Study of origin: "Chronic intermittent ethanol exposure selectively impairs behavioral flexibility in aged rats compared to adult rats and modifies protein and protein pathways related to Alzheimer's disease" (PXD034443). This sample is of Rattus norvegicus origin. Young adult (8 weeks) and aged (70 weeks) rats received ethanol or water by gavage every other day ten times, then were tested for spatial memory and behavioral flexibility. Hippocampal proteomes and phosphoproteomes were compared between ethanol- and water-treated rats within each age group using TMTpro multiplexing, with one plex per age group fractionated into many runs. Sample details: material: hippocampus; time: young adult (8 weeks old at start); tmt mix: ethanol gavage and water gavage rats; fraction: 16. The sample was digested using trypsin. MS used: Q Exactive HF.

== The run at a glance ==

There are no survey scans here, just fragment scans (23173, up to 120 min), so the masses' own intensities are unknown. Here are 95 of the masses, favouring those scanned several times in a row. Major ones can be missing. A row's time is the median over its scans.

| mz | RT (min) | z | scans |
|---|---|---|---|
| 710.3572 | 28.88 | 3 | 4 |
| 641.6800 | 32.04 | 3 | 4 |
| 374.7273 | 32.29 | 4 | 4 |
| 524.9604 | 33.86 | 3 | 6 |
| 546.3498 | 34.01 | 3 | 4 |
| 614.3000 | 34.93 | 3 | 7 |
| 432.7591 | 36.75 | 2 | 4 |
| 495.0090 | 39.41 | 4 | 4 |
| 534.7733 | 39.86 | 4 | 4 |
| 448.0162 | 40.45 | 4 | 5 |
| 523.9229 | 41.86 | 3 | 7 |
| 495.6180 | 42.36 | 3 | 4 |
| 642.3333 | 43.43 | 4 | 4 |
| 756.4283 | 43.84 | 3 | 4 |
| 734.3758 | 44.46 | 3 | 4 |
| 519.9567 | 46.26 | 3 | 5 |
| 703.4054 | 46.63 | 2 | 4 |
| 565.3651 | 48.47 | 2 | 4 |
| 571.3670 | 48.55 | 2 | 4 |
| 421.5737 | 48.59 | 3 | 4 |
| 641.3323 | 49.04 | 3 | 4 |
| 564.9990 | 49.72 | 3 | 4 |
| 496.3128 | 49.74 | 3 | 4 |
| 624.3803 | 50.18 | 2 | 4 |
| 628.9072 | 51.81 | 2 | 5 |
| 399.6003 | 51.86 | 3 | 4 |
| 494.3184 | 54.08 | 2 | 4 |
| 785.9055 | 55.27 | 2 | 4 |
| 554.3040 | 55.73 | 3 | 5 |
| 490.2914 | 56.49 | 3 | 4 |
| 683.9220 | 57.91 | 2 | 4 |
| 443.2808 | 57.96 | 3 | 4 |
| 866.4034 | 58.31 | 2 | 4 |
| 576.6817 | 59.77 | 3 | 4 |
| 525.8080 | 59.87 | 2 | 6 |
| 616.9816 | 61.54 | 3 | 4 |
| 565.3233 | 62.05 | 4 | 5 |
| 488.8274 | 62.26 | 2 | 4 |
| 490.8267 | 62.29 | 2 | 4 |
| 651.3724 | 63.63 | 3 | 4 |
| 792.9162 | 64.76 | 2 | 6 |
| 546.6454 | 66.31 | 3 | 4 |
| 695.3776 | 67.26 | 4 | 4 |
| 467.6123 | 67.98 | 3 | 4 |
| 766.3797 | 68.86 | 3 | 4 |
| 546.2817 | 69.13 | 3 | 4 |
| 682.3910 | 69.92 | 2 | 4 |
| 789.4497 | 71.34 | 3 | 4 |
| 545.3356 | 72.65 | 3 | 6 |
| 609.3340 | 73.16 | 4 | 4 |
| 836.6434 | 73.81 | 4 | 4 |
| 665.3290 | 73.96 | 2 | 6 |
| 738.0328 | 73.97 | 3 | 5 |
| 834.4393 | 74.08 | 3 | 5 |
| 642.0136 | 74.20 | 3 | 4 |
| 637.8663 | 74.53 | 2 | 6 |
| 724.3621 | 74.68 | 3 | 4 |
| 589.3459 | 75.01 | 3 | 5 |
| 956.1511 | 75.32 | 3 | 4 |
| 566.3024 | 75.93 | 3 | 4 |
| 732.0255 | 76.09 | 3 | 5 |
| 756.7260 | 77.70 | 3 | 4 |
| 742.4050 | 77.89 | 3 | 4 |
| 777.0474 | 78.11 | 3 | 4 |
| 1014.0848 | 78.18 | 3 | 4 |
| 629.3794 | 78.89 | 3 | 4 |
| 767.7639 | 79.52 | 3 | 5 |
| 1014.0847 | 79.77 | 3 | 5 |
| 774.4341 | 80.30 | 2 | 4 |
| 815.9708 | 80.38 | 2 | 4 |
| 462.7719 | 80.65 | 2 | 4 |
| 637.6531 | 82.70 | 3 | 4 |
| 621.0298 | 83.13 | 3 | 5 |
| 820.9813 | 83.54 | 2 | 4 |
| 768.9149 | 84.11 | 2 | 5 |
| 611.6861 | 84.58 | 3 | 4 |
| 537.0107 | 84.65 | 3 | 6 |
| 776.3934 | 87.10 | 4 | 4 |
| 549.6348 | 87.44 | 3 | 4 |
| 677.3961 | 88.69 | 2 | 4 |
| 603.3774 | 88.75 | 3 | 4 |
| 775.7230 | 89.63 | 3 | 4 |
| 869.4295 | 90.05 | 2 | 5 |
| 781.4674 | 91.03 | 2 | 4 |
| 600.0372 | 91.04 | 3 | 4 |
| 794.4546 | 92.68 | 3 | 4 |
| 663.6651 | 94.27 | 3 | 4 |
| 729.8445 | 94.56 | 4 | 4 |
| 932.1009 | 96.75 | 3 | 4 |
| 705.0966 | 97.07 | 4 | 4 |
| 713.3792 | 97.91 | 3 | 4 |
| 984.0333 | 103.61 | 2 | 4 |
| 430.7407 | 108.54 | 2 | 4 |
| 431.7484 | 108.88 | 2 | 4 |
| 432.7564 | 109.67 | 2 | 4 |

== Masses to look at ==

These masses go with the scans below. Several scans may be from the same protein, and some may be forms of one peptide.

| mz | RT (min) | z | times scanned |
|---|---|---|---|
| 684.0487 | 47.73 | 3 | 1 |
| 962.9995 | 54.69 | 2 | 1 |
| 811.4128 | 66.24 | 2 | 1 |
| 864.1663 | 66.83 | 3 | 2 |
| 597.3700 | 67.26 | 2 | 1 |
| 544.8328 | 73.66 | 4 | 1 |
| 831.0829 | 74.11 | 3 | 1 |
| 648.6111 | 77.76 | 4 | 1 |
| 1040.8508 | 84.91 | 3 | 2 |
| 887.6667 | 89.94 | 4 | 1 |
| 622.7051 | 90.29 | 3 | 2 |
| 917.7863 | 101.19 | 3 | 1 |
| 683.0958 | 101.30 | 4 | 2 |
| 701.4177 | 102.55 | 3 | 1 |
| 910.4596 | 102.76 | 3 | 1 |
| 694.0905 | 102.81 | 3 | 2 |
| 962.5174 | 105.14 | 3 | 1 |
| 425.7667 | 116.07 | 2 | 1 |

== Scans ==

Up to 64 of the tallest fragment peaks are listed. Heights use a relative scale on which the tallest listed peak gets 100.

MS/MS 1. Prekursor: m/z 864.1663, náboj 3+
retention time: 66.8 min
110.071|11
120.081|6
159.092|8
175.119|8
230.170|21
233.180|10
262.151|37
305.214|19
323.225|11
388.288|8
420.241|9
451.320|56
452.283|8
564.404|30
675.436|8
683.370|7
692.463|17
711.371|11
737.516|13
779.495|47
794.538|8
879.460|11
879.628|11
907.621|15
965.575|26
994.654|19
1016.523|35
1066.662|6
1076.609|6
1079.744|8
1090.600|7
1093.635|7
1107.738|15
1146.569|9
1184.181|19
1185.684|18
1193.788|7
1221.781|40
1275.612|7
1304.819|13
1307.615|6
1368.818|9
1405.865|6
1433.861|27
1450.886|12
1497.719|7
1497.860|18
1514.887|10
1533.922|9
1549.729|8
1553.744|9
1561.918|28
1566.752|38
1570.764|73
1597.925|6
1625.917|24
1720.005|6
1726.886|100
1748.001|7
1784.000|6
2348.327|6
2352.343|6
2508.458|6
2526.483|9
Peptide candidates:
1. [TMTpro]-K[TMTpro]GISLNM[Oxidation]EQWSQLK[TMTpro]	confident, 99%
From: Activated RNA polymerase II transcriptional coactivator p15 (Sub1, Q63396)
Fragment annotation:
110.071|11 "none"
120.081|6 "none"
159.092|8 "imm(W)"
175.119|8 "none"
230.170|21 "none"
233.180|10 "none"
262.151|37 "none"
305.214|19 "intact tag"
323.225|11 "none"
388.288|8 "none"
420.241|9 "none"
451.320|56 "y1"
452.283|8 "none"
564.404|30 "y2"
675.436|8 "y3-NH3"
683.370|7 "none"
692.463|17 "y3"
711.371|11 "none"
737.516|13 "b1"
779.495|47 "y4"
794.538|8 "b2"
879.460|11 "none"
879.628|11 "a3"
907.621|15 "b3"
965.575|26 "y5"
994.654|19 "b4"
1016.523|35 "none"
1066.662|6 "none"
1076.609|6 "y6-NH3"
1079.744|8 "a5"
1090.600|7 "none"
1093.635|7 "y6"
1107.738|15 "b5"
1146.569|9 "none"
1184.181|19 "none"
1185.684|18 "none"
1193.788|7 "a6"
1221.781|40 "b6"
1275.612|7 "none"
1304.819|13 "b7-CH4SO"
1307.615|6 "none"
1368.818|9 "b7"
1405.865|6 "none"
1433.861|27 "b8-CH4SO"
1450.886|12 "none"
1497.719|7 "none"
1497.860|18 "b8"
1514.887|10 "none"
1533.922|9 "none"
1549.729|8 "none"
1553.744|9 "none"
1561.918|28 "b9-CH4SO"
1566.752|38 "none"
1570.764|73 "none"
1597.925|6 "a9"
1625.917|24 "b9"
1720.005|6 "none"
1726.886|100 "none"
1748.001|7 "b10-CH4SO"
1784.000|6 "none"
2348.327|6 "none"
2352.343|6 "none"
2508.458|6 "none"
2526.483|9 "none"

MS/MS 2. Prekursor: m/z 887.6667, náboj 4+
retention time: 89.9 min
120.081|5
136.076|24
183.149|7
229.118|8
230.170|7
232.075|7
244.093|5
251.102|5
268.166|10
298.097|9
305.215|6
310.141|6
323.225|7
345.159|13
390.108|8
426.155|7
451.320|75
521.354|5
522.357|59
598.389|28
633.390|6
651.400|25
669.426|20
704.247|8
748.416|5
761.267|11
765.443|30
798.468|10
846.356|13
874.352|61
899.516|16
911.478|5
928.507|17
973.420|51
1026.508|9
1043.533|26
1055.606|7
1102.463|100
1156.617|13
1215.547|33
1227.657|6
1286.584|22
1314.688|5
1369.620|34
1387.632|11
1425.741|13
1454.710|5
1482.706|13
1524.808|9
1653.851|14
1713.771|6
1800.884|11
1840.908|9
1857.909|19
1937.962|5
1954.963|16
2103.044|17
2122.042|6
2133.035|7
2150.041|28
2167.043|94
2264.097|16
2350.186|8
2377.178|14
Peptide candidates:
1. C[Carbamidomethyl]HQYDGLVELATIC[Carbamidomethyl]ALC[Carbamidomethyl]NDSALDYNEAK[TMTpro]	confident, 99%
From: Sarcoplasmic/endoplasmic reticulum calcium ATPase 2 (Atp2a2, P11507)
Fragment annotation:
120.081|5 "none"
136.076|24 "imm(Y)"
183.149|7 "none"
229.118|8 "internal-VE"
230.170|7 "none"
232.075|7 "internal-C[Carbamidomethyl]A"
244.093|5 "internal-NE"
251.102|5 "none"
268.166|10 "none"
298.097|9 "b2"
305.215|6 "intact tag"
310.141|6 "none"
323.225|7 "none"
345.159|13 "internal-IC[Carbamidomethyl]A"
390.108|8 "internal-C[Carbamidomethyl]ND"
426.155|7 "b3"
451.320|75 "y1"
521.354|5 "none"
522.357|59 "y2"
598.389|28 "none"
633.390|6 "y3-H2O"
651.400|25 "y3"
669.426|20 "none"
704.247|8 "b5"
748.416|5 "y4-NH3"
761.267|11 "b6"
765.443|30 "y4"
798.468|10 "none"
846.356|13 "a7"
874.352|61 "b7"
899.516|16 "none"
911.478|5 "y5-NH3"
928.507|17 "y5"
973.420|51 "b8"
1026.508|9 "y6-NH3"
1043.533|26 "y6"
1055.606|7 "none"
1102.463|100 "b9"
1156.617|13 "y7"
1215.547|33 "b10"
1227.657|6 "y8"
1286.584|22 "b11"
1314.688|5 "y9"
1369.620|34 "b12-H2O"
1387.632|11 "b12"
1425.741|13 "none"
1454.710|5 "none"
1482.706|13 "b13-H2O"
1524.808|9 "none"
1653.851|14 "none"
1713.771|6 "b15-H2O"
1800.884|11 "none"
1840.908|9 "none"
1857.909|19 "none"
1937.962|5 "none"
1954.963|16 "none"
2103.044|17 "none"
2122.042|6 "none"
2133.035|7 "none"
2150.041|28 "none"
2167.043|94 "none"
2264.097|16 "none"
2350.186|8 "none"
2377.178|14 "none"

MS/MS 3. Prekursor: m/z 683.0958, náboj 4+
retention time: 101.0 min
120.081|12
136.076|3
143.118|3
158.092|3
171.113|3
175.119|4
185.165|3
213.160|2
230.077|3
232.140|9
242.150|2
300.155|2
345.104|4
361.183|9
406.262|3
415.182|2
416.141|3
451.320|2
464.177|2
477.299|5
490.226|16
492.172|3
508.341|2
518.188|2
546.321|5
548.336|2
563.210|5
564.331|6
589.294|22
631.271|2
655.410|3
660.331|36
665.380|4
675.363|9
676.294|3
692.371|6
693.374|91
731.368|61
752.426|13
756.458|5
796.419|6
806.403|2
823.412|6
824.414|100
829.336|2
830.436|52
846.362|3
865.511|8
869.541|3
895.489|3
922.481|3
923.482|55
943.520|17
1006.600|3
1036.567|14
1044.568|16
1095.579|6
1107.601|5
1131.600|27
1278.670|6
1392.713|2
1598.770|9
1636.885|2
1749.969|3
Peptide candidates:
1. [TMTpro]-TASEMVLADDNFSTIVAAVEEGR	confident, 99%
From: Sarcoplasmic/endoplasmic reticulum calcium ATPase 2 (Atp2a2, P11507) (or a close relative)
Fragment annotation:
120.081|12 "imm(F)"
136.076|3 "none"
143.118|3 "internal-VA-CO"
158.092|3 "y1-NH3"
171.113|3 "internal-VA"
175.119|4 "y1"
185.165|3 "internal-VL-CO"
213.160|2 "internal-VL"
230.077|3 "internal-DN"
232.140|9 "y2"
242.150|2 "internal-VAA"
300.155|2 "internal-LAD"
345.104|4 "internal-DDN"
361.183|9 "y3"
406.262|3 "b1"
415.182|2 "internal-LADD"
416.141|3 "internal-ADDN"
451.320|2 "none"
464.177|2 "internal-DNFS"
477.299|5 "b2"
490.226|16 "y4"
492.172|3 "internal-DDNF"
508.341|2 "none"
518.188|2 "none"
546.321|5 "b3-H2O"
548.336|2 "none"
563.210|5 "none"
564.331|6 "b3"
589.294|22 "y5"
631.271|2 "none"
655.410|3 "none"
660.331|36 "y6"
665.380|4 "a4"
675.363|9 "b4-H2O"
676.294|3 "none"
692.371|6 "none"
693.374|91 "b4"
731.368|61 "y7"
752.426|13 "none"
756.458|5 "none"
796.419|6 "a5"
806.403|2 "b5-H2O"
823.412|6 "none"
824.414|100 "b5"
829.336|2 "none"
830.436|52 "y8"
846.362|3 "none"
865.511|8 "none"
869.541|3 "none"
895.489|3 "a6"
922.481|3 "none"
923.482|55 "b6"
943.520|17 "y9"
1006.600|3 "none"
1036.567|14 "b7"
1044.568|16 "y10"
1095.579|6 "none"
1107.601|5 "b8"
1131.600|27 "y11"
1278.670|6 "y12"
1392.713|2 "y13"
1598.770|9 "b12"
1636.885|2 "none"
1749.969|3 "none"
Likely co-fragmented peptide: [TMTpro]-AATFGLILDDVSLTHLTFGK[TMTpro] (4+), giving y1 (451.32), y2 (508.34), b3 (548.34), y3 (655.41), b5 (752.43), y4 (756.46), b6 (865.51), y5 (869.54), y6 (1006.60), y12 (1636.89), y13 (1749.97)

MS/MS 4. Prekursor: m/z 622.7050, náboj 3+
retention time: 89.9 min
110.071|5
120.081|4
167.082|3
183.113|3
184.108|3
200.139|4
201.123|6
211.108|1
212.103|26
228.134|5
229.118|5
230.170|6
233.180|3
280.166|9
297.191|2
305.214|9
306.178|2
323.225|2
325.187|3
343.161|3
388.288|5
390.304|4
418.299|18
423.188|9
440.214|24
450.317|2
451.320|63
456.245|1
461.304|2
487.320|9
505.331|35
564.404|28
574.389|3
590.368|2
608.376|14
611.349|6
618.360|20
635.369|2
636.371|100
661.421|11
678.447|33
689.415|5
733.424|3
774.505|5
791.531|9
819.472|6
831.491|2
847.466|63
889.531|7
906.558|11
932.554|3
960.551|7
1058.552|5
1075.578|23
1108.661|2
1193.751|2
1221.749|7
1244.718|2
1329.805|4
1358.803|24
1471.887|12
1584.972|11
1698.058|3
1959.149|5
Peptide candidates:
1. [TMTpro]-ISMPNIDLNLK[TMTpro]	confident, 99%
From: AHNAK nucleoprotein (Ahnak, A0ABK0LFP9)
Fragment annotation:
110.071|5 "none"
120.081|4 "none"
167.082|3 "none"
183.113|3 "none"
184.108|3 "internal-PN-CO"
200.139|4 "internal-NI-CO"
201.123|6 "internal-ID-CO"
211.108|1 "none"
212.103|26 "internal-PN"
228.134|5 "internal-NI"
229.118|5 "internal-ID"
230.170|6 "none"
233.180|3 "none"
280.166|9 "none"
297.191|2 "none"
305.214|9 "intact tag"
306.178|2 "none"
323.225|2 "none"
325.187|3 "internal-PNI"
343.161|3 "internal-NID"
388.288|5 "none"
390.304|4 "a1"
418.299|18 "b1"
423.188|9 "none"
440.214|24 "internal-PNID"
450.317|2 "none"
451.320|63 "y1"
456.245|1 "internal-NIDL"
461.304|2 "none"
487.320|9 "b2-H2O"
505.331|35 "b2"
564.404|28 "y2"
574.389|3 "none"
590.368|2 "none"
608.376|14 "a3"
611.349|6 "none"
618.360|20 "b3-H2O"
635.369|2 "none"
636.371|100 "b3"
661.421|11 "y3-NH3"
678.447|33 "y3"
689.415|5 "none"
733.424|3 "b4"
774.505|5 "y4-NH3"
791.531|9 "y4"
819.472|6 "a5"
831.491|2 "none"
847.466|63 "b5"
889.531|7 "y5-NH3"
906.558|11 "y5"
932.554|3 "a6"
960.551|7 "b6"
1058.552|5 "b7-NH3"
1075.578|23 "b7"
1108.661|2 "none"
1193.751|2 "none"
1221.749|7 "none"
1244.718|2 "none"
1329.805|4 "none"
1358.803|24 "none"
1471.887|12 "none"
1584.972|11 "none"
1698.058|3 "none"
1959.149|5 "none"

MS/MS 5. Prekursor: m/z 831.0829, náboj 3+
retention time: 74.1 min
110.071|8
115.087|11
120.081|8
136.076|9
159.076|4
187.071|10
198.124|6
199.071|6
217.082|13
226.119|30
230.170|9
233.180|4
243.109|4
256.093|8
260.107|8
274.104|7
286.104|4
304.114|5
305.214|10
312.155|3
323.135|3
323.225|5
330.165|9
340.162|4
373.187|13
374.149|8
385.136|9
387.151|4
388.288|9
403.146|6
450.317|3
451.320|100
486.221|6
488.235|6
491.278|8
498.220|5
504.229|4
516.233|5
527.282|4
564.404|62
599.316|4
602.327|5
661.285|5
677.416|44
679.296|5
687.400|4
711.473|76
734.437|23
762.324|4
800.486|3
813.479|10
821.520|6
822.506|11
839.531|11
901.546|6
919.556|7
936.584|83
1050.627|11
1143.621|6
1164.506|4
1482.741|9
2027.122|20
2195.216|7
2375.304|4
Peptide candidates:
1. GESELYTSDTVMQNPQFIK[TMTpro]	confident, 99%
From: Semaphorin-7A (Sema7a, A6J4Y5)
Fragment annotation:
110.071|8 "none"
115.087|11 "none"
120.081|8 "imm(F)"
136.076|9 "imm(Y)"
159.076|4 "a2"
187.071|10 "b2"
198.124|6 "internal-PQ-CO"
199.071|6 "internal-ES-H2O"
217.082|13 "internal-ES"
226.119|30 "internal-PQ"
230.170|9 "none"
233.180|4 "none"
243.109|4 "internal-QN"
256.093|8 "b3-H2O"
260.107|8 "internal-MQ"
274.104|7 "b3"
286.104|4 "internal-TSD-H2O"
304.114|5 "internal-TSD"
305.214|10 "intact tag"
312.155|3 "internal-SEL-H2O"
323.135|3 "none"
323.225|5 "none"
330.165|9 "internal-SEL"
340.162|4 "internal-QNP"
373.187|13 "internal-PQF"
374.149|8 "internal-MQN"
385.136|9 "b4-H2O"
387.151|4 "none"
388.288|9 "none"
403.146|6 "b4"
450.317|3 "none"
451.320|100 "y1"
486.221|6 "none"
488.235|6 "a5"
491.278|8 "none"
498.220|5 "b5-H2O"
504.229|4 "none"
516.233|5 "b5"
527.282|4 "none"
564.404|62 "y2"
599.316|4 "none"
602.327|5 "none"
661.285|5 "b6-H2O"
677.416|44 "none"
679.296|5 "b6"
687.400|4 "none"
711.473|76 "y3"
734.437|23 "none"
762.324|4 "b7-H2O"
800.486|3 "none"
813.479|10 "none"
821.520|6 "y4-H2O"
822.506|11 "y4-NH3"
839.531|11 "y4"
901.546|6 "none"
919.556|7 "y5-NH3"
936.584|83 "y5"
1050.627|11 "y6"
1143.621|6 "none"
1164.506|4 "b11-H2O"
1482.741|9 "none"
2027.122|20 "none"
2195.216|7 "none"
2375.304|4 "none"

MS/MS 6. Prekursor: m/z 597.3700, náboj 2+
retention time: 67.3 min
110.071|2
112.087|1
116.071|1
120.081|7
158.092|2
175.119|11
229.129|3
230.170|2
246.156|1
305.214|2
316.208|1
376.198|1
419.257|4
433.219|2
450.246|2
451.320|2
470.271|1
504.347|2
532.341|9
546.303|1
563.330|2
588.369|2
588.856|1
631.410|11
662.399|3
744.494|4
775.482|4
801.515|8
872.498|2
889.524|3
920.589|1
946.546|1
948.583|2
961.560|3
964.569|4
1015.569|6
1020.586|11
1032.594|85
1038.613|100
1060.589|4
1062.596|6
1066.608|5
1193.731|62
Peptide candidates:
1. [TMTpro]-NIVIGFAR	confident, 99%
From: Propionyl-CoA carboxylase beta chain, mitochondrial (Pccb, P07633)
Fragment annotation:
110.071|2 "none"
112.087|1 "imm(R-NH3)"
116.071|1 "none"
120.081|7 "imm(F)"
158.092|2 "y1-NH3"
175.119|11 "y1"
229.129|3 "y2-NH3"
230.170|2 "none"
246.156|1 "y2"
305.214|2 "intact tag"
316.208|1 "none"
376.198|1 "y3-NH3"
419.257|4 "b1"
433.219|2 "y4-NH3"
450.246|2 "y4"
451.320|2 "none"
470.271|1 "none"
504.347|2 "a2"
532.341|9 "b2"
546.303|1 "y5-NH3"
563.330|2 "y5"
588.369|2 "parent-H2O++"
588.856|1 "parent-NH3++"
631.410|11 "b3"
662.399|3 "y6"
744.494|4 "b4"
775.482|4 "y7"
801.515|8 "b5"
872.498|2 "none"
889.524|3 "none"
920.589|1 "a6"
946.546|1 "none"
948.583|2 "b6"
961.560|3 "none"
964.569|4 "none"
1015.569|6 "none"
1020.586|11 "none"
1032.594|85 "none"
1038.613|100 "none"
1060.589|4 "none"
1062.596|6 "none"
1066.608|5 "none"
1193.731|62 "parent"

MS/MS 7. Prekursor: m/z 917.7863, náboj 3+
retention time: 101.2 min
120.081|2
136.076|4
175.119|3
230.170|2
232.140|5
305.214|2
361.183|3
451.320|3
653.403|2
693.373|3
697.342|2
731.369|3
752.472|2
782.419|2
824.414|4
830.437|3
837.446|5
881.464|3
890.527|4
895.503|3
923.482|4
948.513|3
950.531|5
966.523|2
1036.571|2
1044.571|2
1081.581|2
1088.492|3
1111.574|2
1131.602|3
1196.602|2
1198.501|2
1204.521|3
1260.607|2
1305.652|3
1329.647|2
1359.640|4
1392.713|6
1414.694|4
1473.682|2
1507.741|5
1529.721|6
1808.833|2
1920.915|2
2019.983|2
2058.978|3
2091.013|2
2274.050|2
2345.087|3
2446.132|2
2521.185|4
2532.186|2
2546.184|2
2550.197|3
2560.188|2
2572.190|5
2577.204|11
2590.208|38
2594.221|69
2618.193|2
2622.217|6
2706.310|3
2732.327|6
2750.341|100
Relative to scan 3, the neutral mass is about 21.98 Da heavier. Shared peaks include scan 3's y1, y2, y3, y7, y8, y10, y11 and y13.
Peptide candidates:
1. [TMTpro]-TASEMVLADDNFSTIVAAVEEGR, carrying a sodium ion in place of a proton (+21.982 Da) at an undetermined site	fairly confident, 90%
From: Sarcoplasmic/endoplasmic reticulum calcium ATPase 2 (Atp2a2, P11507) (or a close relative)
Fragment annotation:
120.081|2 "imm(F)"
136.076|4 "none"
175.119|3 "y1"
230.170|2 "none"
232.140|5 "y2"
305.214|2 "intact tag"
361.183|3 "y3"
451.320|3 "none"
653.403|2 "none"
693.373|3 "b4"
697.342|2 "none"
731.369|3 "y7"
752.472|2 "none"
782.419|2 "none"
824.414|4 "b5"
830.437|3 "y8"
837.446|5 "none"
881.464|3 "none"
890.527|4 "none"
895.503|3 "none"
923.482|4 "b6"
948.513|3 "none"
950.531|5 "none"
966.523|2 "none"
1036.571|2 "b7"
1044.571|2 "y10"
1081.581|2 "none"
1088.492|3 "none"
1111.574|2 "none"
1131.602|3 "y11"
1196.602|2 "none"
1198.501|2 "none"
1204.521|3 "none"
1260.607|2 "none"
1305.652|3 "none"
1329.647|2 "none"
1359.640|4 "b10"
1392.713|6 "y13"
1414.694|4 "none"
1473.682|2 "b11"
1507.741|5 "none"
1529.721|6 "y14"
1808.833|2 "b14"
1920.915|2 "none"
2019.983|2 "none"
2058.978|3 "y19"
2091.013|2 "none"
2274.050|2 "none"
2345.087|3 "none"
2446.132|2 "none"
2521.185|4 "none"
2532.186|2 "none"
2546.184|2 "none"
2550.197|3 "none"
2560.188|2 "b22-NH3"
2572.190|5 "none"
2577.204|11 "none"
2590.208|38 "none"
2594.221|69 "none"
2618.193|2 "none"
2622.217|6 "none"
2706.310|3 "none"
2732.327|6 "none"
2750.341|100 "none"

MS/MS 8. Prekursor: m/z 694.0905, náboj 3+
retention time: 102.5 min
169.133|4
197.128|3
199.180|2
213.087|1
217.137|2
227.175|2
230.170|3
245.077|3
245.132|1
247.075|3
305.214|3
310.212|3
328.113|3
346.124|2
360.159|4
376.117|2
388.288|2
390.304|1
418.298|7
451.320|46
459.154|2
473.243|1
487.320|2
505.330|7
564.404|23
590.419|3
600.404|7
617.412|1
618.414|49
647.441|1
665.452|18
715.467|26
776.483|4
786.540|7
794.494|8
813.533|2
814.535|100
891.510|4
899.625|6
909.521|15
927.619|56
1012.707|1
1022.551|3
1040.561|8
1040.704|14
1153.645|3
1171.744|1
Peptide candidates:
1. [TMTpro]-ISLPVILMDETLK[TMTpro]	confident, 99%
From: Sarcoplasmic/endoplasmic reticulum calcium ATPase 2 (Atp2a2, P11507)
Fragment annotation:
169.133|4 "internal-PV-CO"
197.128|3 "internal-PV"
199.180|2 "internal-IL-CO"
213.087|1 "none"
217.137|2 "internal-LM-CO"
227.175|2 "internal-IL"
230.170|3 "none"
245.077|3 "internal-DE"
245.132|1 "internal-LM"
247.075|3 "internal-MD"
305.214|3 "intact tag"
310.212|3 "internal-LPV"
328.113|3 "internal-DET-H2O"
346.124|2 "internal-DET"
360.159|4 "internal-LMD"
376.117|2 "internal-MDE"
388.288|2 "none"
390.304|1 "a1"
418.298|7 "b1"
451.320|46 "y1"
459.154|2 "none"
473.243|1 "internal-ILMD"
487.320|2 "b2-H2O"
505.330|7 "b2"
564.404|23 "y2"
590.419|3 "a3"
600.404|7 "b3-H2O"
617.412|1 "none"
618.414|49 "b3"
647.441|1 "y3-H2O"
665.452|18 "y3"
715.467|26 "b4"
776.483|4 "y4-H2O"
786.540|7 "a5"
794.494|8 "y4"
813.533|2 "none"
814.535|100 "b5"
891.510|4 "y5-H2O"
899.625|6 "a6"
909.521|15 "y5"
927.619|56 "b6"
1012.707|1 "a7"
1022.551|3 "y6-H2O"
1040.561|8 "y6"
1040.704|14 "b7"
1153.645|3 "y7"
1171.744|1 "b8"

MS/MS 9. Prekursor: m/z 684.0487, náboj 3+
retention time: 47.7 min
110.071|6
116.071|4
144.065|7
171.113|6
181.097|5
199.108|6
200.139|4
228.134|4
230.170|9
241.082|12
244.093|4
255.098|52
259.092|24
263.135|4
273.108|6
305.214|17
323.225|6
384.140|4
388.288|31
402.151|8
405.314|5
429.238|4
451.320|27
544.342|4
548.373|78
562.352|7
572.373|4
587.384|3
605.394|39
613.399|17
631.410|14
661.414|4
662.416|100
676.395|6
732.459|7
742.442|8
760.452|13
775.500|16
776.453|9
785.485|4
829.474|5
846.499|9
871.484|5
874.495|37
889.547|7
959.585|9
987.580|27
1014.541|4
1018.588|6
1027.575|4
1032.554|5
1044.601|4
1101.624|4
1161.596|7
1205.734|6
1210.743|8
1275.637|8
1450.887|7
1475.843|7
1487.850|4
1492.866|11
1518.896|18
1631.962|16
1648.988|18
Peptide candidates:
1. [Acetyl]-TEEPTK[TMTpro]ENLGGPK[TMTpro]	confident, 99%
From: Transmembrane protein 100 (Tmem100, Q569C0)
Fragment annotation:
110.071|6 "none"
116.071|4 "a1"
144.065|7 "b1"
171.113|6 "internal-LG"
181.097|5 "internal-PT-H2O"
199.108|6 "internal-PT"
200.139|4 "internal-NL-CO"
228.134|4 "internal-NL"
230.170|9 "none"
241.082|12 "internal-EE-H2O"
244.093|4 "internal-EN"
255.098|52 "b2-H2O"
259.092|24 "internal-EE"
263.135|4 "none"
273.108|6 "b2"
305.214|17 "intact tag"
323.225|6 "none"
384.140|4 "b3-H2O"
388.288|31 "none"
402.151|8 "b3"
405.314|5 "none"
429.238|4 "none"
451.320|27 "y1"
544.342|4 "internal-K[TMTpro]E-H2O"
548.373|78 "y2"
562.352|7 "internal-K[TMTpro]E"
572.373|4 "none"
587.384|3 "y3-H2O"
605.394|39 "y3"
613.399|17 "internal-PTK[TMTpro]-H2O"
631.410|14 "internal-PTK[TMTpro]"
661.414|4 "none"
662.416|100 "y4"
676.395|6 "internal-K[TMTpro]EN"
732.459|7 "none"
742.442|8 "none"
760.452|13 "internal-EPTK[TMTpro]"
775.500|16 "y5"
776.453|9 "none"
785.485|4 "none"
829.474|5 "none"
846.499|9 "none"
871.484|5 "none"
874.495|37 "internal-PTK[TMTpro]EN"
889.547|7 "y6"
959.585|9 "none"
987.580|27 "internal-PTK[TMTpro]ENL"
1014.541|4 "b6-H2O"
1018.588|6 "y7"
1027.575|4 "none"
1032.554|5 "b6"
1044.601|4 "none"
1101.624|4 "none"
1161.596|7 "b7"
1205.734|6 "none"
1210.743|8 "none"
1275.637|8 "b8"
1450.887|7 "y8"
1475.843|7 "none"
1487.850|4 "none"
1492.866|11 "none"
1518.896|18 "none"
1631.962|16 "y10-NH3"
1648.988|18 "y10"

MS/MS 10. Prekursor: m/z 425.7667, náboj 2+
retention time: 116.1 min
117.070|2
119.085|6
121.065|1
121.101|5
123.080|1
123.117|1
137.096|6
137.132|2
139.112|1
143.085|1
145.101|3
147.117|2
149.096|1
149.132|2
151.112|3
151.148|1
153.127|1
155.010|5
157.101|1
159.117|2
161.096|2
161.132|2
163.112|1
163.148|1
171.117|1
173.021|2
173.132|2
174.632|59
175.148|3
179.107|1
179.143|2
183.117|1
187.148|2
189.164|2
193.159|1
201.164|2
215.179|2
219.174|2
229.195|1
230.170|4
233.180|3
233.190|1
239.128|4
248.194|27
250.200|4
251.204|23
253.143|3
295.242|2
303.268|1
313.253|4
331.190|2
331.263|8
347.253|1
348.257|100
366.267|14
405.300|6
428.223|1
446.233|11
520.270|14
Peptide candidates: no confident match

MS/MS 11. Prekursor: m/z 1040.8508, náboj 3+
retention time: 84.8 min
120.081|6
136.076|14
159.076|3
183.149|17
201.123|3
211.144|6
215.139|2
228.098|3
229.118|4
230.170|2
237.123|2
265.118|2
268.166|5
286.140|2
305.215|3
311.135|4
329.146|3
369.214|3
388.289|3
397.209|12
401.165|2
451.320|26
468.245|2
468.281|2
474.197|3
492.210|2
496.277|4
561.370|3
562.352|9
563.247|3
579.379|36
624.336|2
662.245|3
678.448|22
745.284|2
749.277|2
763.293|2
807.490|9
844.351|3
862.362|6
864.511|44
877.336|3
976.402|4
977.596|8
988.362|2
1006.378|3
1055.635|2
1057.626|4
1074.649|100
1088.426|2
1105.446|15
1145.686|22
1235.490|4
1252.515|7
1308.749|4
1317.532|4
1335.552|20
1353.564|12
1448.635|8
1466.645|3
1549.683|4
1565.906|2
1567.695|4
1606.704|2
Peptide candidates:
1. VEGDTC[Carbamidomethyl]SLNEFTITGSTYAPIGEVQK[TMTpro]	confident, 99%
From: Sarcoplasmic/endoplasmic reticulum calcium ATPase 2 (Atp2a2, P11507)
Fragment annotation:
120.081|6 "imm(F)"
136.076|14 "imm(Y)"
159.076|3 "internal-TG"
183.149|17 "internal-PI-CO"
201.123|3 "a2"
211.144|6 "internal-PI"
215.139|2 "internal-TI"
228.098|3 "none"
229.118|4 "b2"
230.170|2 "none"
237.123|2 "internal-TY-CO"
265.118|2 "internal-TY"
268.166|5 "internal-PIG"
286.140|2 "b3"
305.215|3 "intact tag"
311.135|4 "none"
329.146|3 "none"
369.214|3 "none"
388.289|3 "none"
397.209|12 "internal-PIGE"
401.165|2 "b4"
451.320|26 "y1"
468.245|2 "none"
468.281|2 "none"
474.197|3 "none"
492.210|2 "internal-NEFT"
496.277|4 "internal-PIGEV"
561.370|3 "y2-H2O"
562.352|9 "y2-NH3"
563.247|3 "none"
579.379|36 "y2"
624.336|2 "internal-PIGEVQ"
662.245|3 "b6"
678.448|22 "y3"
745.284|2 "none"
749.277|2 "b7"
763.293|2 "none"
807.490|9 "y4"
844.351|3 "b8-H2O"
862.362|6 "b8"
864.511|44 "y5"
877.336|3 "none"
976.402|4 "b9"
977.596|8 "y6"
988.362|2 "none"
1006.378|3 "none"
1055.635|2 "none"
1057.626|4 "y7-NH3"
1074.649|100 "y7"
1088.426|2 "b10-NH3"
1105.446|15 "b10"
1145.686|22 "y8"
1235.490|4 "b11-NH3"
1252.515|7 "b11"
1308.749|4 "y9"
1317.532|4 "none"
1335.552|20 "b12-H2O"
1353.564|12 "b12"
1448.635|8 "b13-H2O"
1466.645|3 "b13"
1549.683|4 "b14-H2O"
1565.906|2 "none"
1567.695|4 "b14"
1606.704|2 "b15-H2O"

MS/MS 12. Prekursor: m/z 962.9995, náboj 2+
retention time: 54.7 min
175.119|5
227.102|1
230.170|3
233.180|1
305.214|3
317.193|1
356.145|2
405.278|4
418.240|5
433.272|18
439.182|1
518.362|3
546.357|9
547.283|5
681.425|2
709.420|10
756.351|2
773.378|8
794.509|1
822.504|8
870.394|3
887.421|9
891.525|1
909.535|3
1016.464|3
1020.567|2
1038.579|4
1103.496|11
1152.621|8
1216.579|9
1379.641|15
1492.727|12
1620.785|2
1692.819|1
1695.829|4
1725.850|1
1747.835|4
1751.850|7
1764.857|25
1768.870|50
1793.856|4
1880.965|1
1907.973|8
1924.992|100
Peptide candidates:
1. [TMTpro]-QIYLSENPEETAAR	confident, 99%
From: Adaptor protein, phosphotyrosine interacting with PH domain and leucine zipper 1 (Appl1, A0ABK0M7T7)
Fragment annotation:
175.119|5 "y1"
227.102|1 "internal-PE"
230.170|3 "none"
233.180|1 "none"
305.214|3 "intact tag"
317.193|1 "y3"
356.145|2 "internal-PEE"
405.278|4 "a1"
418.240|5 "y4"
433.272|18 "b1"
439.182|1 "none"
518.362|3 "a2"
546.357|9 "b2"
547.283|5 "y5"
681.425|2 "a3"
709.420|10 "b3"
756.351|2 "y7-NH3"
773.378|8 "y7"
794.509|1 "a4"
822.504|8 "b4"
870.394|3 "y8-NH3"
887.421|9 "y8"
891.525|1 "b5-H2O"
909.535|3 "b5"
1016.464|3 "y9"
1020.567|2 "b6-H2O"
1038.579|4 "b6"
1103.496|11 "y10"
1152.621|8 "b7"
1216.579|9 "y11"
1379.641|15 "y12"
1492.727|12 "y13"
1620.785|2 "none"
1692.819|1 "none"
1695.829|4 "none"
1725.850|1 "none"
1747.835|4 "none"
1751.850|7 "none"
1764.857|25 "none"
1768.870|50 "none"
1793.856|4 "none"
1880.965|1 "none"
1907.973|8 "none"
1924.992|100 "parent"

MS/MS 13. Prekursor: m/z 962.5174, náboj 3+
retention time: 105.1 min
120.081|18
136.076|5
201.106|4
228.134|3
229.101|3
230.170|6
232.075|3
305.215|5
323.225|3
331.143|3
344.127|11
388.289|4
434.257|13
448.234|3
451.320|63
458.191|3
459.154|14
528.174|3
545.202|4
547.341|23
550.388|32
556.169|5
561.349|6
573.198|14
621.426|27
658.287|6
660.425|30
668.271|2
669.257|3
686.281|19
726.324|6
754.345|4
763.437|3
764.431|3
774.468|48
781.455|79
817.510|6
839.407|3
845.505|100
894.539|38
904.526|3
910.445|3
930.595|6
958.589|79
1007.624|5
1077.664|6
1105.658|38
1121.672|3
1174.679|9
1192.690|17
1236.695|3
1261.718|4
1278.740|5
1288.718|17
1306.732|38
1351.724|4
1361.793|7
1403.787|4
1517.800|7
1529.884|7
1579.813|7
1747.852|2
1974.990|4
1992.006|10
Peptide candidates:
1. [TMTpro]-ELLNALFSNPMDDNLIC[Carbamidomethyl]AVK[TMTpro]	confident, 99%
From: Polyadenylate-binding protein-interacting protein 1 (Paip1, A0A0G2JVP5)
Fragment annotation:
120.081|18 "imm(F)"
136.076|5 "none"
201.106|4 "internal-PM-CO"
228.134|3 "internal-LN"
229.101|3 "internal-PM"
230.170|6 "none"
232.075|3 "internal-C[Carbamidomethyl]A"
305.215|5 "intact tag"
323.225|3 "none"
331.143|3 "internal-C[Carbamidomethyl]AV"
344.127|11 "internal-PMD"
388.289|4 "none"
434.257|13 "b1"
448.234|3 "none"
451.320|63 "y1"
458.191|3 "internal-DDNL"
459.154|14 "internal-PMDD"
528.174|3 "none"
545.202|4 "none"
547.341|23 "b2"
550.388|32 "y2"
556.169|5 "none"
561.349|6 "none"
573.198|14 "internal-PMDDN"
621.426|27 "y3"
658.287|6 "none"
660.425|30 "b3"
668.271|2 "none"
669.257|3 "none"
686.281|19 "internal-PMDDNL"
726.324|6 "none"
754.345|4 "none"
763.437|3 "none"
764.431|3 "y4-NH3"
774.468|48 "b4"
781.455|79 "y4"
817.510|6 "a5"
839.407|3 "none"
845.505|100 "b5"
894.539|38 "y5"
904.526|3 "none"
910.445|3 "none"
930.595|6 "a6"
958.589|79 "b6"
1007.624|5 "y6"
1077.664|6 "a7"
1105.658|38 "b7"
1121.672|3 "y7"
1174.679|9 "b8-H2O"
1192.690|17 "b8"
1236.695|3 "y8"
1261.718|4 "none"
1278.740|5 "a9"
1288.718|17 "b9-H2O"
1306.732|38 "b9"
1351.724|4 "y9"
1361.793|7 "none"
1403.787|4 "b10"
1517.800|7 "b11-NH3"
1529.884|7 "none"
1579.813|7 "y11"
1747.852|2 "b13-NH3"
1974.990|4 "b15-NH3"
1992.006|10 "b15"

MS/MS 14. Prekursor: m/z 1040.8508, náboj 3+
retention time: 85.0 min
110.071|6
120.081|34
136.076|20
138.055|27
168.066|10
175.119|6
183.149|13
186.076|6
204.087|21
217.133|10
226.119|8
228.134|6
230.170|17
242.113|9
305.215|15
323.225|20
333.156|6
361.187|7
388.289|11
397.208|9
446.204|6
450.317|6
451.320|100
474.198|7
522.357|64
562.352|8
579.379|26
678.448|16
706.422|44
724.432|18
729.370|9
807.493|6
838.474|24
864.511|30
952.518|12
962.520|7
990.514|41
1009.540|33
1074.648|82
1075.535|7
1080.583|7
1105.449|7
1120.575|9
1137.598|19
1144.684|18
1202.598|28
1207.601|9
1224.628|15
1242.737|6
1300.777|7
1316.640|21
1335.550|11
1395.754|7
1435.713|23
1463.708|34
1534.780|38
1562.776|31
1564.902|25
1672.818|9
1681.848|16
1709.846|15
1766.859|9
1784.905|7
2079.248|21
Same precursor as scan 11 and at about the same time. Shared peaks include scan 11's b10, y1, y2, y3, y4, y5 and y7.
Peptide candidates:
1. VEGDTC[Carbamidomethyl]SLNEFTITGSTYAPIGEVQK[TMTpro]	fairly confident, 90%
From: Sarcoplasmic/endoplasmic reticulum calcium ATPase 2 (Atp2a2, P11507)
Fragment annotation:
110.071|6 "none"
120.081|34 "imm(F)"
136.076|20 "imm(Y)"
138.055|27 "none"
168.066|10 "none"
175.119|6 "none"
183.149|13 "none"
186.076|6 "none"
204.087|21 "none"
217.133|10 "none"
226.119|8 "none"
228.134|6 "none"
230.170|17 "none"
242.113|9 "none"
305.215|15 "intact tag"
323.225|20 "none"
333.156|6 "none"
361.187|7 "none"
388.289|11 "none"
397.208|9 "internal-PIGE"
446.204|6 "none"
450.317|6 "none"
451.320|100 "y1"
474.198|7 "none"
522.357|64 "none"
562.352|8 "y2-NH3"
579.379|26 "y2"
678.448|16 "y3"
706.422|44 "none"
724.432|18 "none"
729.370|9 "none"
807.493|6 "y4"
838.474|24 "none"
864.511|30 "y5"
952.518|12 "none"
962.520|7 "none"
990.514|41 "none"
1009.540|33 "none"
1074.648|82 "y7"
1075.535|7 "none"
1080.583|7 "none"
1105.449|7 "b10"
1120.575|9 "none"
1137.598|19 "none"
1144.684|18 "none"
1202.598|28 "none"
1207.601|9 "none"
1224.628|15 "none"
1242.737|6 "none"
1300.777|7 "none"
1316.640|21 "none"
1335.550|11 "b12-H2O"
1395.754|7 "none"
1435.713|23 "none"
1463.708|34 "none"
1534.780|38 "none"
1562.776|31 "none"
1564.902|25 "none"
1672.818|9 "none"
1681.848|16 "none"
1709.846|15 "none"
1766.859|9 "none"
1784.905|7 "none"
2079.248|21 "none"

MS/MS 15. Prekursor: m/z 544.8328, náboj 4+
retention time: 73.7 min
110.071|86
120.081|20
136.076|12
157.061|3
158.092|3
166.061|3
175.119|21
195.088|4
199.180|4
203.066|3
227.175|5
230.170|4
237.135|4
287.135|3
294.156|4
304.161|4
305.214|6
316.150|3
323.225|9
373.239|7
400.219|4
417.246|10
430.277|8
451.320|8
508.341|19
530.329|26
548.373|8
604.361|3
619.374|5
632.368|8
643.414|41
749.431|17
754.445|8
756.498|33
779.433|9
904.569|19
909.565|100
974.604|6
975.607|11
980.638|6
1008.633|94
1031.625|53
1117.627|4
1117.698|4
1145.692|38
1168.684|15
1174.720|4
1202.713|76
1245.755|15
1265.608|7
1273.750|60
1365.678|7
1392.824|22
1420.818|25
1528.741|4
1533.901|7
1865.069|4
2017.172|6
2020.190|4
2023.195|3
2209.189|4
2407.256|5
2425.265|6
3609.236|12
Peptide candidates:
1. [TMTpro]-K[TMTpro]GDVHGAFLLLLER	confident, 99%
From: VPS8 subunit of CORVET complex (Vps8, A0A8I5XWN5)
Fragment annotation:
110.071|86 "imm(H)"
120.081|20 "imm(F)"
136.076|12 "none"
157.061|3 "none"
158.092|3 "y1-NH3"
166.061|3 "none"
175.119|21 "y1"
195.088|4 "internal-HG"
199.180|4 "internal-LL-CO"
203.066|3 "none"
227.175|5 "internal-LL"
230.170|4 "none"
237.135|4 "internal-VH"
287.135|3 "y2-NH3"
294.156|4 "internal-VHG"
304.161|4 "y2"
305.214|6 "intact tag"
316.150|3 "none"
323.225|9 "none"
373.239|7 "none"
400.219|4 "y3-NH3"
417.246|10 "y3"
430.277|8 "none"
451.320|8 "none"
508.341|19 "none"
530.329|26 "y4"
548.373|8 "none"
604.361|3 "none"
619.374|5 "none"
632.368|8 "none"
643.414|41 "y5"
749.431|17 "none"
754.445|8 "none"
756.498|33 "y6"
779.433|9 "none"
904.569|19 "none"
909.565|100 "b3"
974.604|6 "y8"
975.607|11 "none"
980.638|6 "a4"
1008.633|94 "b4"
1031.625|53 "y9"
1117.627|4 "none"
1117.698|4 "a5"
1145.692|38 "b5"
1168.684|15 "y10"
1174.720|4 "a6"
1202.713|76 "b6"
1245.755|15 "a7"
1265.608|7 "none"
1273.750|60 "b7"
1365.678|7 "none"
1392.824|22 "a8"
1420.818|25 "b8"
1528.741|4 "none"
1533.901|7 "b9"
1865.069|4 "none"
2017.172|6 "none"
2020.190|4 "none"
2023.195|3 "none"
2209.189|4 "none"
2407.256|5 "none"
2425.265|6 "none"
3609.236|12 "none"

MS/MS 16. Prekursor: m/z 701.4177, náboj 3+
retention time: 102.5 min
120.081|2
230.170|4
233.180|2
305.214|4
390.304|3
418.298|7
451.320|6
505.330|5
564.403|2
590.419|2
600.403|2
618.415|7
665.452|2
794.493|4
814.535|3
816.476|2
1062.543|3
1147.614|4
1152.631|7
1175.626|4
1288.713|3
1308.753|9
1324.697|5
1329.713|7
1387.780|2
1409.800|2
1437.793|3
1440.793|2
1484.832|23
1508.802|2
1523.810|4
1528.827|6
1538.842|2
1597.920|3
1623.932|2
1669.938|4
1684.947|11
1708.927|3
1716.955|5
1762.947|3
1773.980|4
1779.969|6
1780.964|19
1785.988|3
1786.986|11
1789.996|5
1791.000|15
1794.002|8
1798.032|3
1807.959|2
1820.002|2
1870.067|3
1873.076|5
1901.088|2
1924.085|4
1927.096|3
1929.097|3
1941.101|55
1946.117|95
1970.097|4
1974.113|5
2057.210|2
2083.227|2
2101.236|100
Relative to scan 8, this peptide measures about 21.98 Da heavier. Recurring here: that scan's b1, b2, b3, b5, y1, y2 and y3. Moved by the same mass: that scan's y4 to 816.48, y6 to 1062.54, y7 to 1175.63.
Peptide candidates:
1. [TMTpro]-ISLPVILMDETLK[TMTpro] and a sodium ion in place of a proton (+21.982 Da), position not fixed by the fragments	fairly confident, 90%
From: Sarcoplasmic/endoplasmic reticulum calcium ATPase 2 (Atp2a2, P11507)
Fragment annotation:
120.081|2 "none"
230.170|4 "none"
233.180|2 "none"
305.214|4 "intact tag"
390.304|3 "a1"
418.298|7 "b1"
451.320|6 "y1"
505.330|5 "b2"
564.403|2 "y2"
590.419|2 "a3"
600.403|2 "b3-H2O"
618.415|7 "b3"
665.452|2 "y3"
794.493|4 "none"
814.535|3 "b5"
816.476|2 "y4"
1062.543|3 "y6"
1147.614|4 "none"
1152.631|7 "none"
1175.626|4 "y7"
1288.713|3 "y8"
1308.753|9 "none"
1324.697|5 "none"
1329.713|7 "none"
1387.780|2 "y9"
1409.800|2 "a10"
1437.793|3 "b10"
1440.793|2 "none"
1484.832|23 "y10"
1508.802|2 "none"
1523.810|4 "none"
1528.827|6 "none"
1538.842|2 "b11"
1597.920|3 "y11"
1623.932|2 "none"
1669.938|4 "none"
1684.947|11 "y12"
1708.927|3 "none"
1716.955|5 "none"
1762.947|3 "none"
1773.980|4 "none"
1779.969|6 "none"
1780.964|19 "none"
1785.988|3 "none"
1786.986|11 "none"
1789.996|5 "none"
1791.000|15 "none"
1794.002|8 "none"
1798.032|3 "none"
1807.959|2 "none"
1820.002|2 "none"
1870.067|3 "none"
1873.076|5 "none"
1901.088|2 "none"
1924.085|4 "none"
1927.096|3 "none"
1929.097|3 "none"
1941.101|55 "none"
1946.117|95 "none"
1970.097|4 "none"
1974.113|5 "none"
2057.210|2 "none"
2083.227|2 "none"
2101.236|100 "none"

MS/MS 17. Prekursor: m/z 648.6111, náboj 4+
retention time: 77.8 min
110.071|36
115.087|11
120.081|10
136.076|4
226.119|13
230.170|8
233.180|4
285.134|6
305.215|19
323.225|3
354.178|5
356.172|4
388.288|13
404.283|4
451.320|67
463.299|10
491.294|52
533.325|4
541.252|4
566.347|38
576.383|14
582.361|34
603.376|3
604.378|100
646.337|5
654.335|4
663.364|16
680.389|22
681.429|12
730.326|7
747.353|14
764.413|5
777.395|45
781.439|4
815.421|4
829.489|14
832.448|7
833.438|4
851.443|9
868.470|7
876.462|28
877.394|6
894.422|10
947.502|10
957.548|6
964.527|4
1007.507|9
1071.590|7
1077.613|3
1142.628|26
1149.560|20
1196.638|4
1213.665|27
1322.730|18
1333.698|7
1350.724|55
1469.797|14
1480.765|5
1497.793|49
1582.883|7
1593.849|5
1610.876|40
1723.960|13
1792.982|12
Peptide candidates:
1. [TMTpro]-WLPQQNAAHFLLSTNDK[TMTpro]	confident, 99%
From: Serine/threonine-protein phosphatase 2A 55 kDa regulatory subunit B delta isoform (Ppp2r2d, P56932)
Fragment annotation:
110.071|36 "imm(H)"
115.087|11 "none"
120.081|10 "imm(F)"
136.076|4 "none"
226.119|13 "internal-PQ"
230.170|8 "none"
233.180|4 "none"
285.134|6 "internal-HF"
305.215|19 "intact tag"
323.225|3 "none"
354.178|5 "internal-PQQ"
356.172|4 "internal-AHF"
388.288|13 "none"
404.283|4 "none"
451.320|67 "y1"
463.299|10 "a1"
491.294|52 "b1"
533.325|4 "none"
541.252|4 "none"
566.347|38 "y2"
576.383|14 "a2"
582.361|34 "none"
603.376|3 "none"
604.378|100 "b2"
646.337|5 "none"
654.335|4 "none"
663.364|16 "none"
680.389|22 "y3"
681.429|12 "none"
730.326|7 "none"
747.353|14 "none"
764.413|5 "y4-NH3"
777.395|45 "none"
781.439|4 "y4"
815.421|4 "none"
829.489|14 "b4"
832.448|7 "none"
833.438|4 "none"
851.443|9 "y5-NH3"
868.470|7 "y5"
876.462|28 "none"
877.394|6 "none"
894.422|10 "none"
947.502|10 "none"
957.548|6 "b5"
964.527|4 "y6-NH3"
1007.507|9 "none"
1071.590|7 "b6"
1077.613|3 "y7-NH3"
1142.628|26 "b7"
1149.560|20 "none"
1196.638|4 "b8-NH3"
1213.665|27 "b8"
1322.730|18 "a9"
1333.698|7 "b9-NH3"
1350.724|55 "b9"
1469.797|14 "a10"
1480.765|5 "b10-NH3"
1497.793|49 "b10"
1582.883|7 "a11"
1593.849|5 "b11-NH3"
1610.876|40 "b11"
1723.960|13 "b12"
1792.982|12 "b13-H2O"
Likely co-fragmented peptide: [TMTpro]-VEEDVASDLVMK[TMTpro] (3+), giving b2 (533.33), y2 (582.36), y3 (681.43), b4 (777.40), b5 (876.46), b6 (947.50), b8 (1149.56)

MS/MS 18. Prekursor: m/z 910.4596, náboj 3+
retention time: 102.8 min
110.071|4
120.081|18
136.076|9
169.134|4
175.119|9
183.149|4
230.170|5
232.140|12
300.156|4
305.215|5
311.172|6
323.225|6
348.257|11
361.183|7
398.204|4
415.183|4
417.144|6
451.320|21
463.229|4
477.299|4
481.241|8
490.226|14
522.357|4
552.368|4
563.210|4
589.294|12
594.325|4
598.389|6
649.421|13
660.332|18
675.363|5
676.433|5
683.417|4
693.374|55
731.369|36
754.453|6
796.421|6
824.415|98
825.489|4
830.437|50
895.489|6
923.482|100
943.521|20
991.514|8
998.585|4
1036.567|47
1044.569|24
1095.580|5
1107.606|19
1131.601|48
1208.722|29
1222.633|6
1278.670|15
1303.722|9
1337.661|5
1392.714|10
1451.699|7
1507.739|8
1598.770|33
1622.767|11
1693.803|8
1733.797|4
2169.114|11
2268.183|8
Same neutral mass as scan 3, at another charge, but 2 min later. The peaks in common include scan 3's y6, y7, y8, y9, y10, y11, y12 and y13.
Peptide candidates:
1. [TMTpro]-TASEMVLADDNFSTIVAAVEEGR	confident, 99%
From: Sarcoplasmic/endoplasmic reticulum calcium ATPase 2 (Atp2a2, P11507) (or a close relative)
Fragment annotation:
110.071|4 "none"
120.081|18 "imm(F)"
136.076|9 "none"
169.134|4 "none"
175.119|9 "y1"
183.149|4 "none"
230.170|5 "none"
232.140|12 "y2"
300.156|4 "internal-LAD"
305.215|5 "intact tag"
311.172|6 "none"
323.225|6 "none"
348.257|11 "none"
361.183|7 "y3"
398.204|4 "none"
415.183|4 "internal-LADD"
417.144|6 "none"
451.320|21 "none"
463.229|4 "none"
477.299|4 "b2"
481.241|8 "none"
490.226|14 "y4"
522.357|4 "none"
552.368|4 "none"
563.210|4 "none"
589.294|12 "y5"
594.325|4 "none"
598.389|6 "none"
649.421|13 "none"
660.332|18 "y6"
675.363|5 "b4-H2O"
676.433|5 "none"
683.417|4 "none"
693.374|55 "b4"
731.369|36 "y7"
754.453|6 "none"
796.421|6 "a5"
824.415|98 "b5"
825.489|4 "none"
830.437|50 "y8"
895.489|6 "a6"
923.482|100 "b6"
943.521|20 "y9"
991.514|8 "none"
998.585|4 "none"
1036.567|47 "b7"
1044.569|24 "y10"
1095.580|5 "none"
1107.606|19 "b8"
1131.601|48 "y11"
1208.722|29 "none"
1222.633|6 "b9"
1278.670|15 "y12"
1303.722|9 "none"
1337.661|5 "b10"
1392.714|10 "y13"
1451.699|7 "b11"
1507.739|8 "y14"
1598.770|33 "b12"
1622.767|11 "y15"
1693.803|8 "y16"
1733.797|4 "none"
2169.114|11 "none"
2268.183|8 "none"

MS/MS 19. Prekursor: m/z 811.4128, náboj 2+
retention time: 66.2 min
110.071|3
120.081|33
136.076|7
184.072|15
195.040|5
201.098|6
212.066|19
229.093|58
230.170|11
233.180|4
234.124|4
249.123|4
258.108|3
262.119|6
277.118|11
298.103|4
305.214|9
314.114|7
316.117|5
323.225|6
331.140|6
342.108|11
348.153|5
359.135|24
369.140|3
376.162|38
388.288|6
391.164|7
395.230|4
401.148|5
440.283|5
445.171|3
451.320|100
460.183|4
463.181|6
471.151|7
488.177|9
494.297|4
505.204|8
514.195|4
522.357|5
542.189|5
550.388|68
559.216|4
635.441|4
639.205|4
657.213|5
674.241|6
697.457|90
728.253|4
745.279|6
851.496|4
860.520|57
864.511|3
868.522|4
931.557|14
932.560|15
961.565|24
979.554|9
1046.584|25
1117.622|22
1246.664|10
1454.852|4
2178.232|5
Peptide candidates:
1. NNFEADAYFVK[TMTpro]	confident, 99%
From: T-cell immunomodulatory protein (Itfg1, Q8R4E1)
Fragment annotation:
110.071|3 "none"
120.081|33 "imm(F)"
136.076|7 "imm(Y)"
184.072|15 "none"
195.040|5 "none"
201.098|6 "a2"
212.066|19 "b2-NH3"
229.093|58 "b2"
230.170|11 "none"
233.180|4 "none"
234.124|4 "internal-NF-CO"
249.123|4 "internal-FE-CO"
258.108|3 "internal-ADA"
262.119|6 "internal-NF"
277.118|11 "internal-FE"
298.103|4 "none"
305.214|9 "intact tag"
314.114|7 "none"
316.117|5 "none"
323.225|6 "none"
331.140|6 "none"
342.108|11 "none"
348.153|5 "internal-FEA"
359.135|24 "b3-NH3"
369.140|3 "none"
376.162|38 "b3"
388.288|6 "none"
391.164|7 "internal-NFE"
395.230|4 "none"
401.148|5 "none"
440.283|5 "none"
445.171|3 "none"
451.320|100 "y1"
460.183|4 "none"
463.181|6 "internal-FEAD"
471.151|7 "none"
488.177|9 "b4-NH3"
494.297|4 "none"
505.204|8 "b4"
514.195|4 "none"
522.357|5 "none"
542.189|5 "none"
550.388|68 "y2"
559.216|4 "b5-NH3"
635.441|4 "none"
639.205|4 "none"
657.213|5 "none"
674.241|6 "b6-NH3"
697.457|90 "y3"
728.253|4 "none"
745.279|6 "b7-NH3"
851.496|4 "none"
860.520|57 "y4"
864.511|3 "none"
868.522|4 "none"
931.557|14 "y5"
932.560|15 "y5 M+1"
961.565|24 "none"
979.554|9 "none"
1046.584|25 "y6"
1117.622|22 "y7"
1246.664|10 "y8"
1454.852|4 "none"
2178.232|5 "none"

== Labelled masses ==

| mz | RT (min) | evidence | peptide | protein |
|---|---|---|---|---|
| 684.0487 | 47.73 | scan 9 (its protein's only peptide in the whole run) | [Acetyl]-TEEPTK[TMTpro]ENLGGPK[TMTpro] | Tmem100 (rests on one peptide) |
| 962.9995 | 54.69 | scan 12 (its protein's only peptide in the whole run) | [TMTpro]-QIYLSENPEETAAR | Appl1 (rests on one peptide) |
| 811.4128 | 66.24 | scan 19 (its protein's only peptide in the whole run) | NNFEADAYFVK[TMTpro] | Itfg1 (rests on one peptide) |
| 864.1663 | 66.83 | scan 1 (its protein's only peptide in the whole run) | [TMTpro]-K[TMTpro]GISLNM[Oxidation]EQWSQLK[TMTpro] | Sub1 (rests on one peptide) |
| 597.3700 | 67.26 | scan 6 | [TMTpro]-NIVIGFAR | Pccb |
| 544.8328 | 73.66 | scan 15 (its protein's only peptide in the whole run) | [TMTpro]-K[TMTpro]GDVHGAFLLLLER | Vps8 (rests on one peptide) |
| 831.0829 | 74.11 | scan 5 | GESELYTSDTVMQNPQFIK[TMTpro] | Sema7a |
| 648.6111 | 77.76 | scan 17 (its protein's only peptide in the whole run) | [TMTpro]-WLPQQNAAHFLLSTNDK[TMTpro] | Ppp2r2d (rests on one peptide) |
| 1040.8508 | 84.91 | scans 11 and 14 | VEGDTC[Carbamidomethyl]SLNEFTITGSTYAPIGEVQK[TMTpro] | Atp2a2 |
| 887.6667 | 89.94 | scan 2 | C[Carbamidomethyl]HQYDGLVELATIC[Carbamidomethyl]ALC[Carbamidomethyl]NDSALDYNEAK[TMTpro] | Atp2a2 |
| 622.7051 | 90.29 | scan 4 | [TMTpro]-ISMPNIDLNLK[TMTpro] | Ahnak |
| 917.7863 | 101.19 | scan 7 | [TMTpro]-TASEMVLADDNFSTIVAAVEEGR with a sodium ion in place of a proton (+21.982 Da); the site is not settled | Atp2a2 (or a close relative) |
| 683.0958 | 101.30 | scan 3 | [TMTpro]-TASEMVLADDNFSTIVAAVEEGR | Atp2a2 (or a close relative) |
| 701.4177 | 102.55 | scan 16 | [TMTpro]-ISLPVILMDETLK[TMTpro], carrying a sodium ion in place of a proton (+21.982 Da) at an undetermined site | Atp2a2 |
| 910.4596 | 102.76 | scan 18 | [TMTpro]-TASEMVLADDNFSTIVAAVEEGR | Atp2a2 (or a close relative) |
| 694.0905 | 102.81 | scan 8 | [TMTpro]-ISLPVILMDETLK[TMTpro] | Atp2a2 |
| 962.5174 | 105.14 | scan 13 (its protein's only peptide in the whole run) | [TMTpro]-ELLNALFSNPMDDNLIC[Carbamidomethyl]AVK[TMTpro] | Paip1 (rests on one peptide) |
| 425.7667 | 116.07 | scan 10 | unlabelled | - |

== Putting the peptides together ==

- Scans 2, 3, 7, 8, 11, 14, 16 and 18: 4 peptides of Sarcoplasmic/endoplasmic reticulum calcium ATPase 2 (Atp2a2, P11507). These scans cover residues 372-397, 404-431, 728-750 and 972-984 of its 1043 residues. 1 of the peptides could also come from a close relative.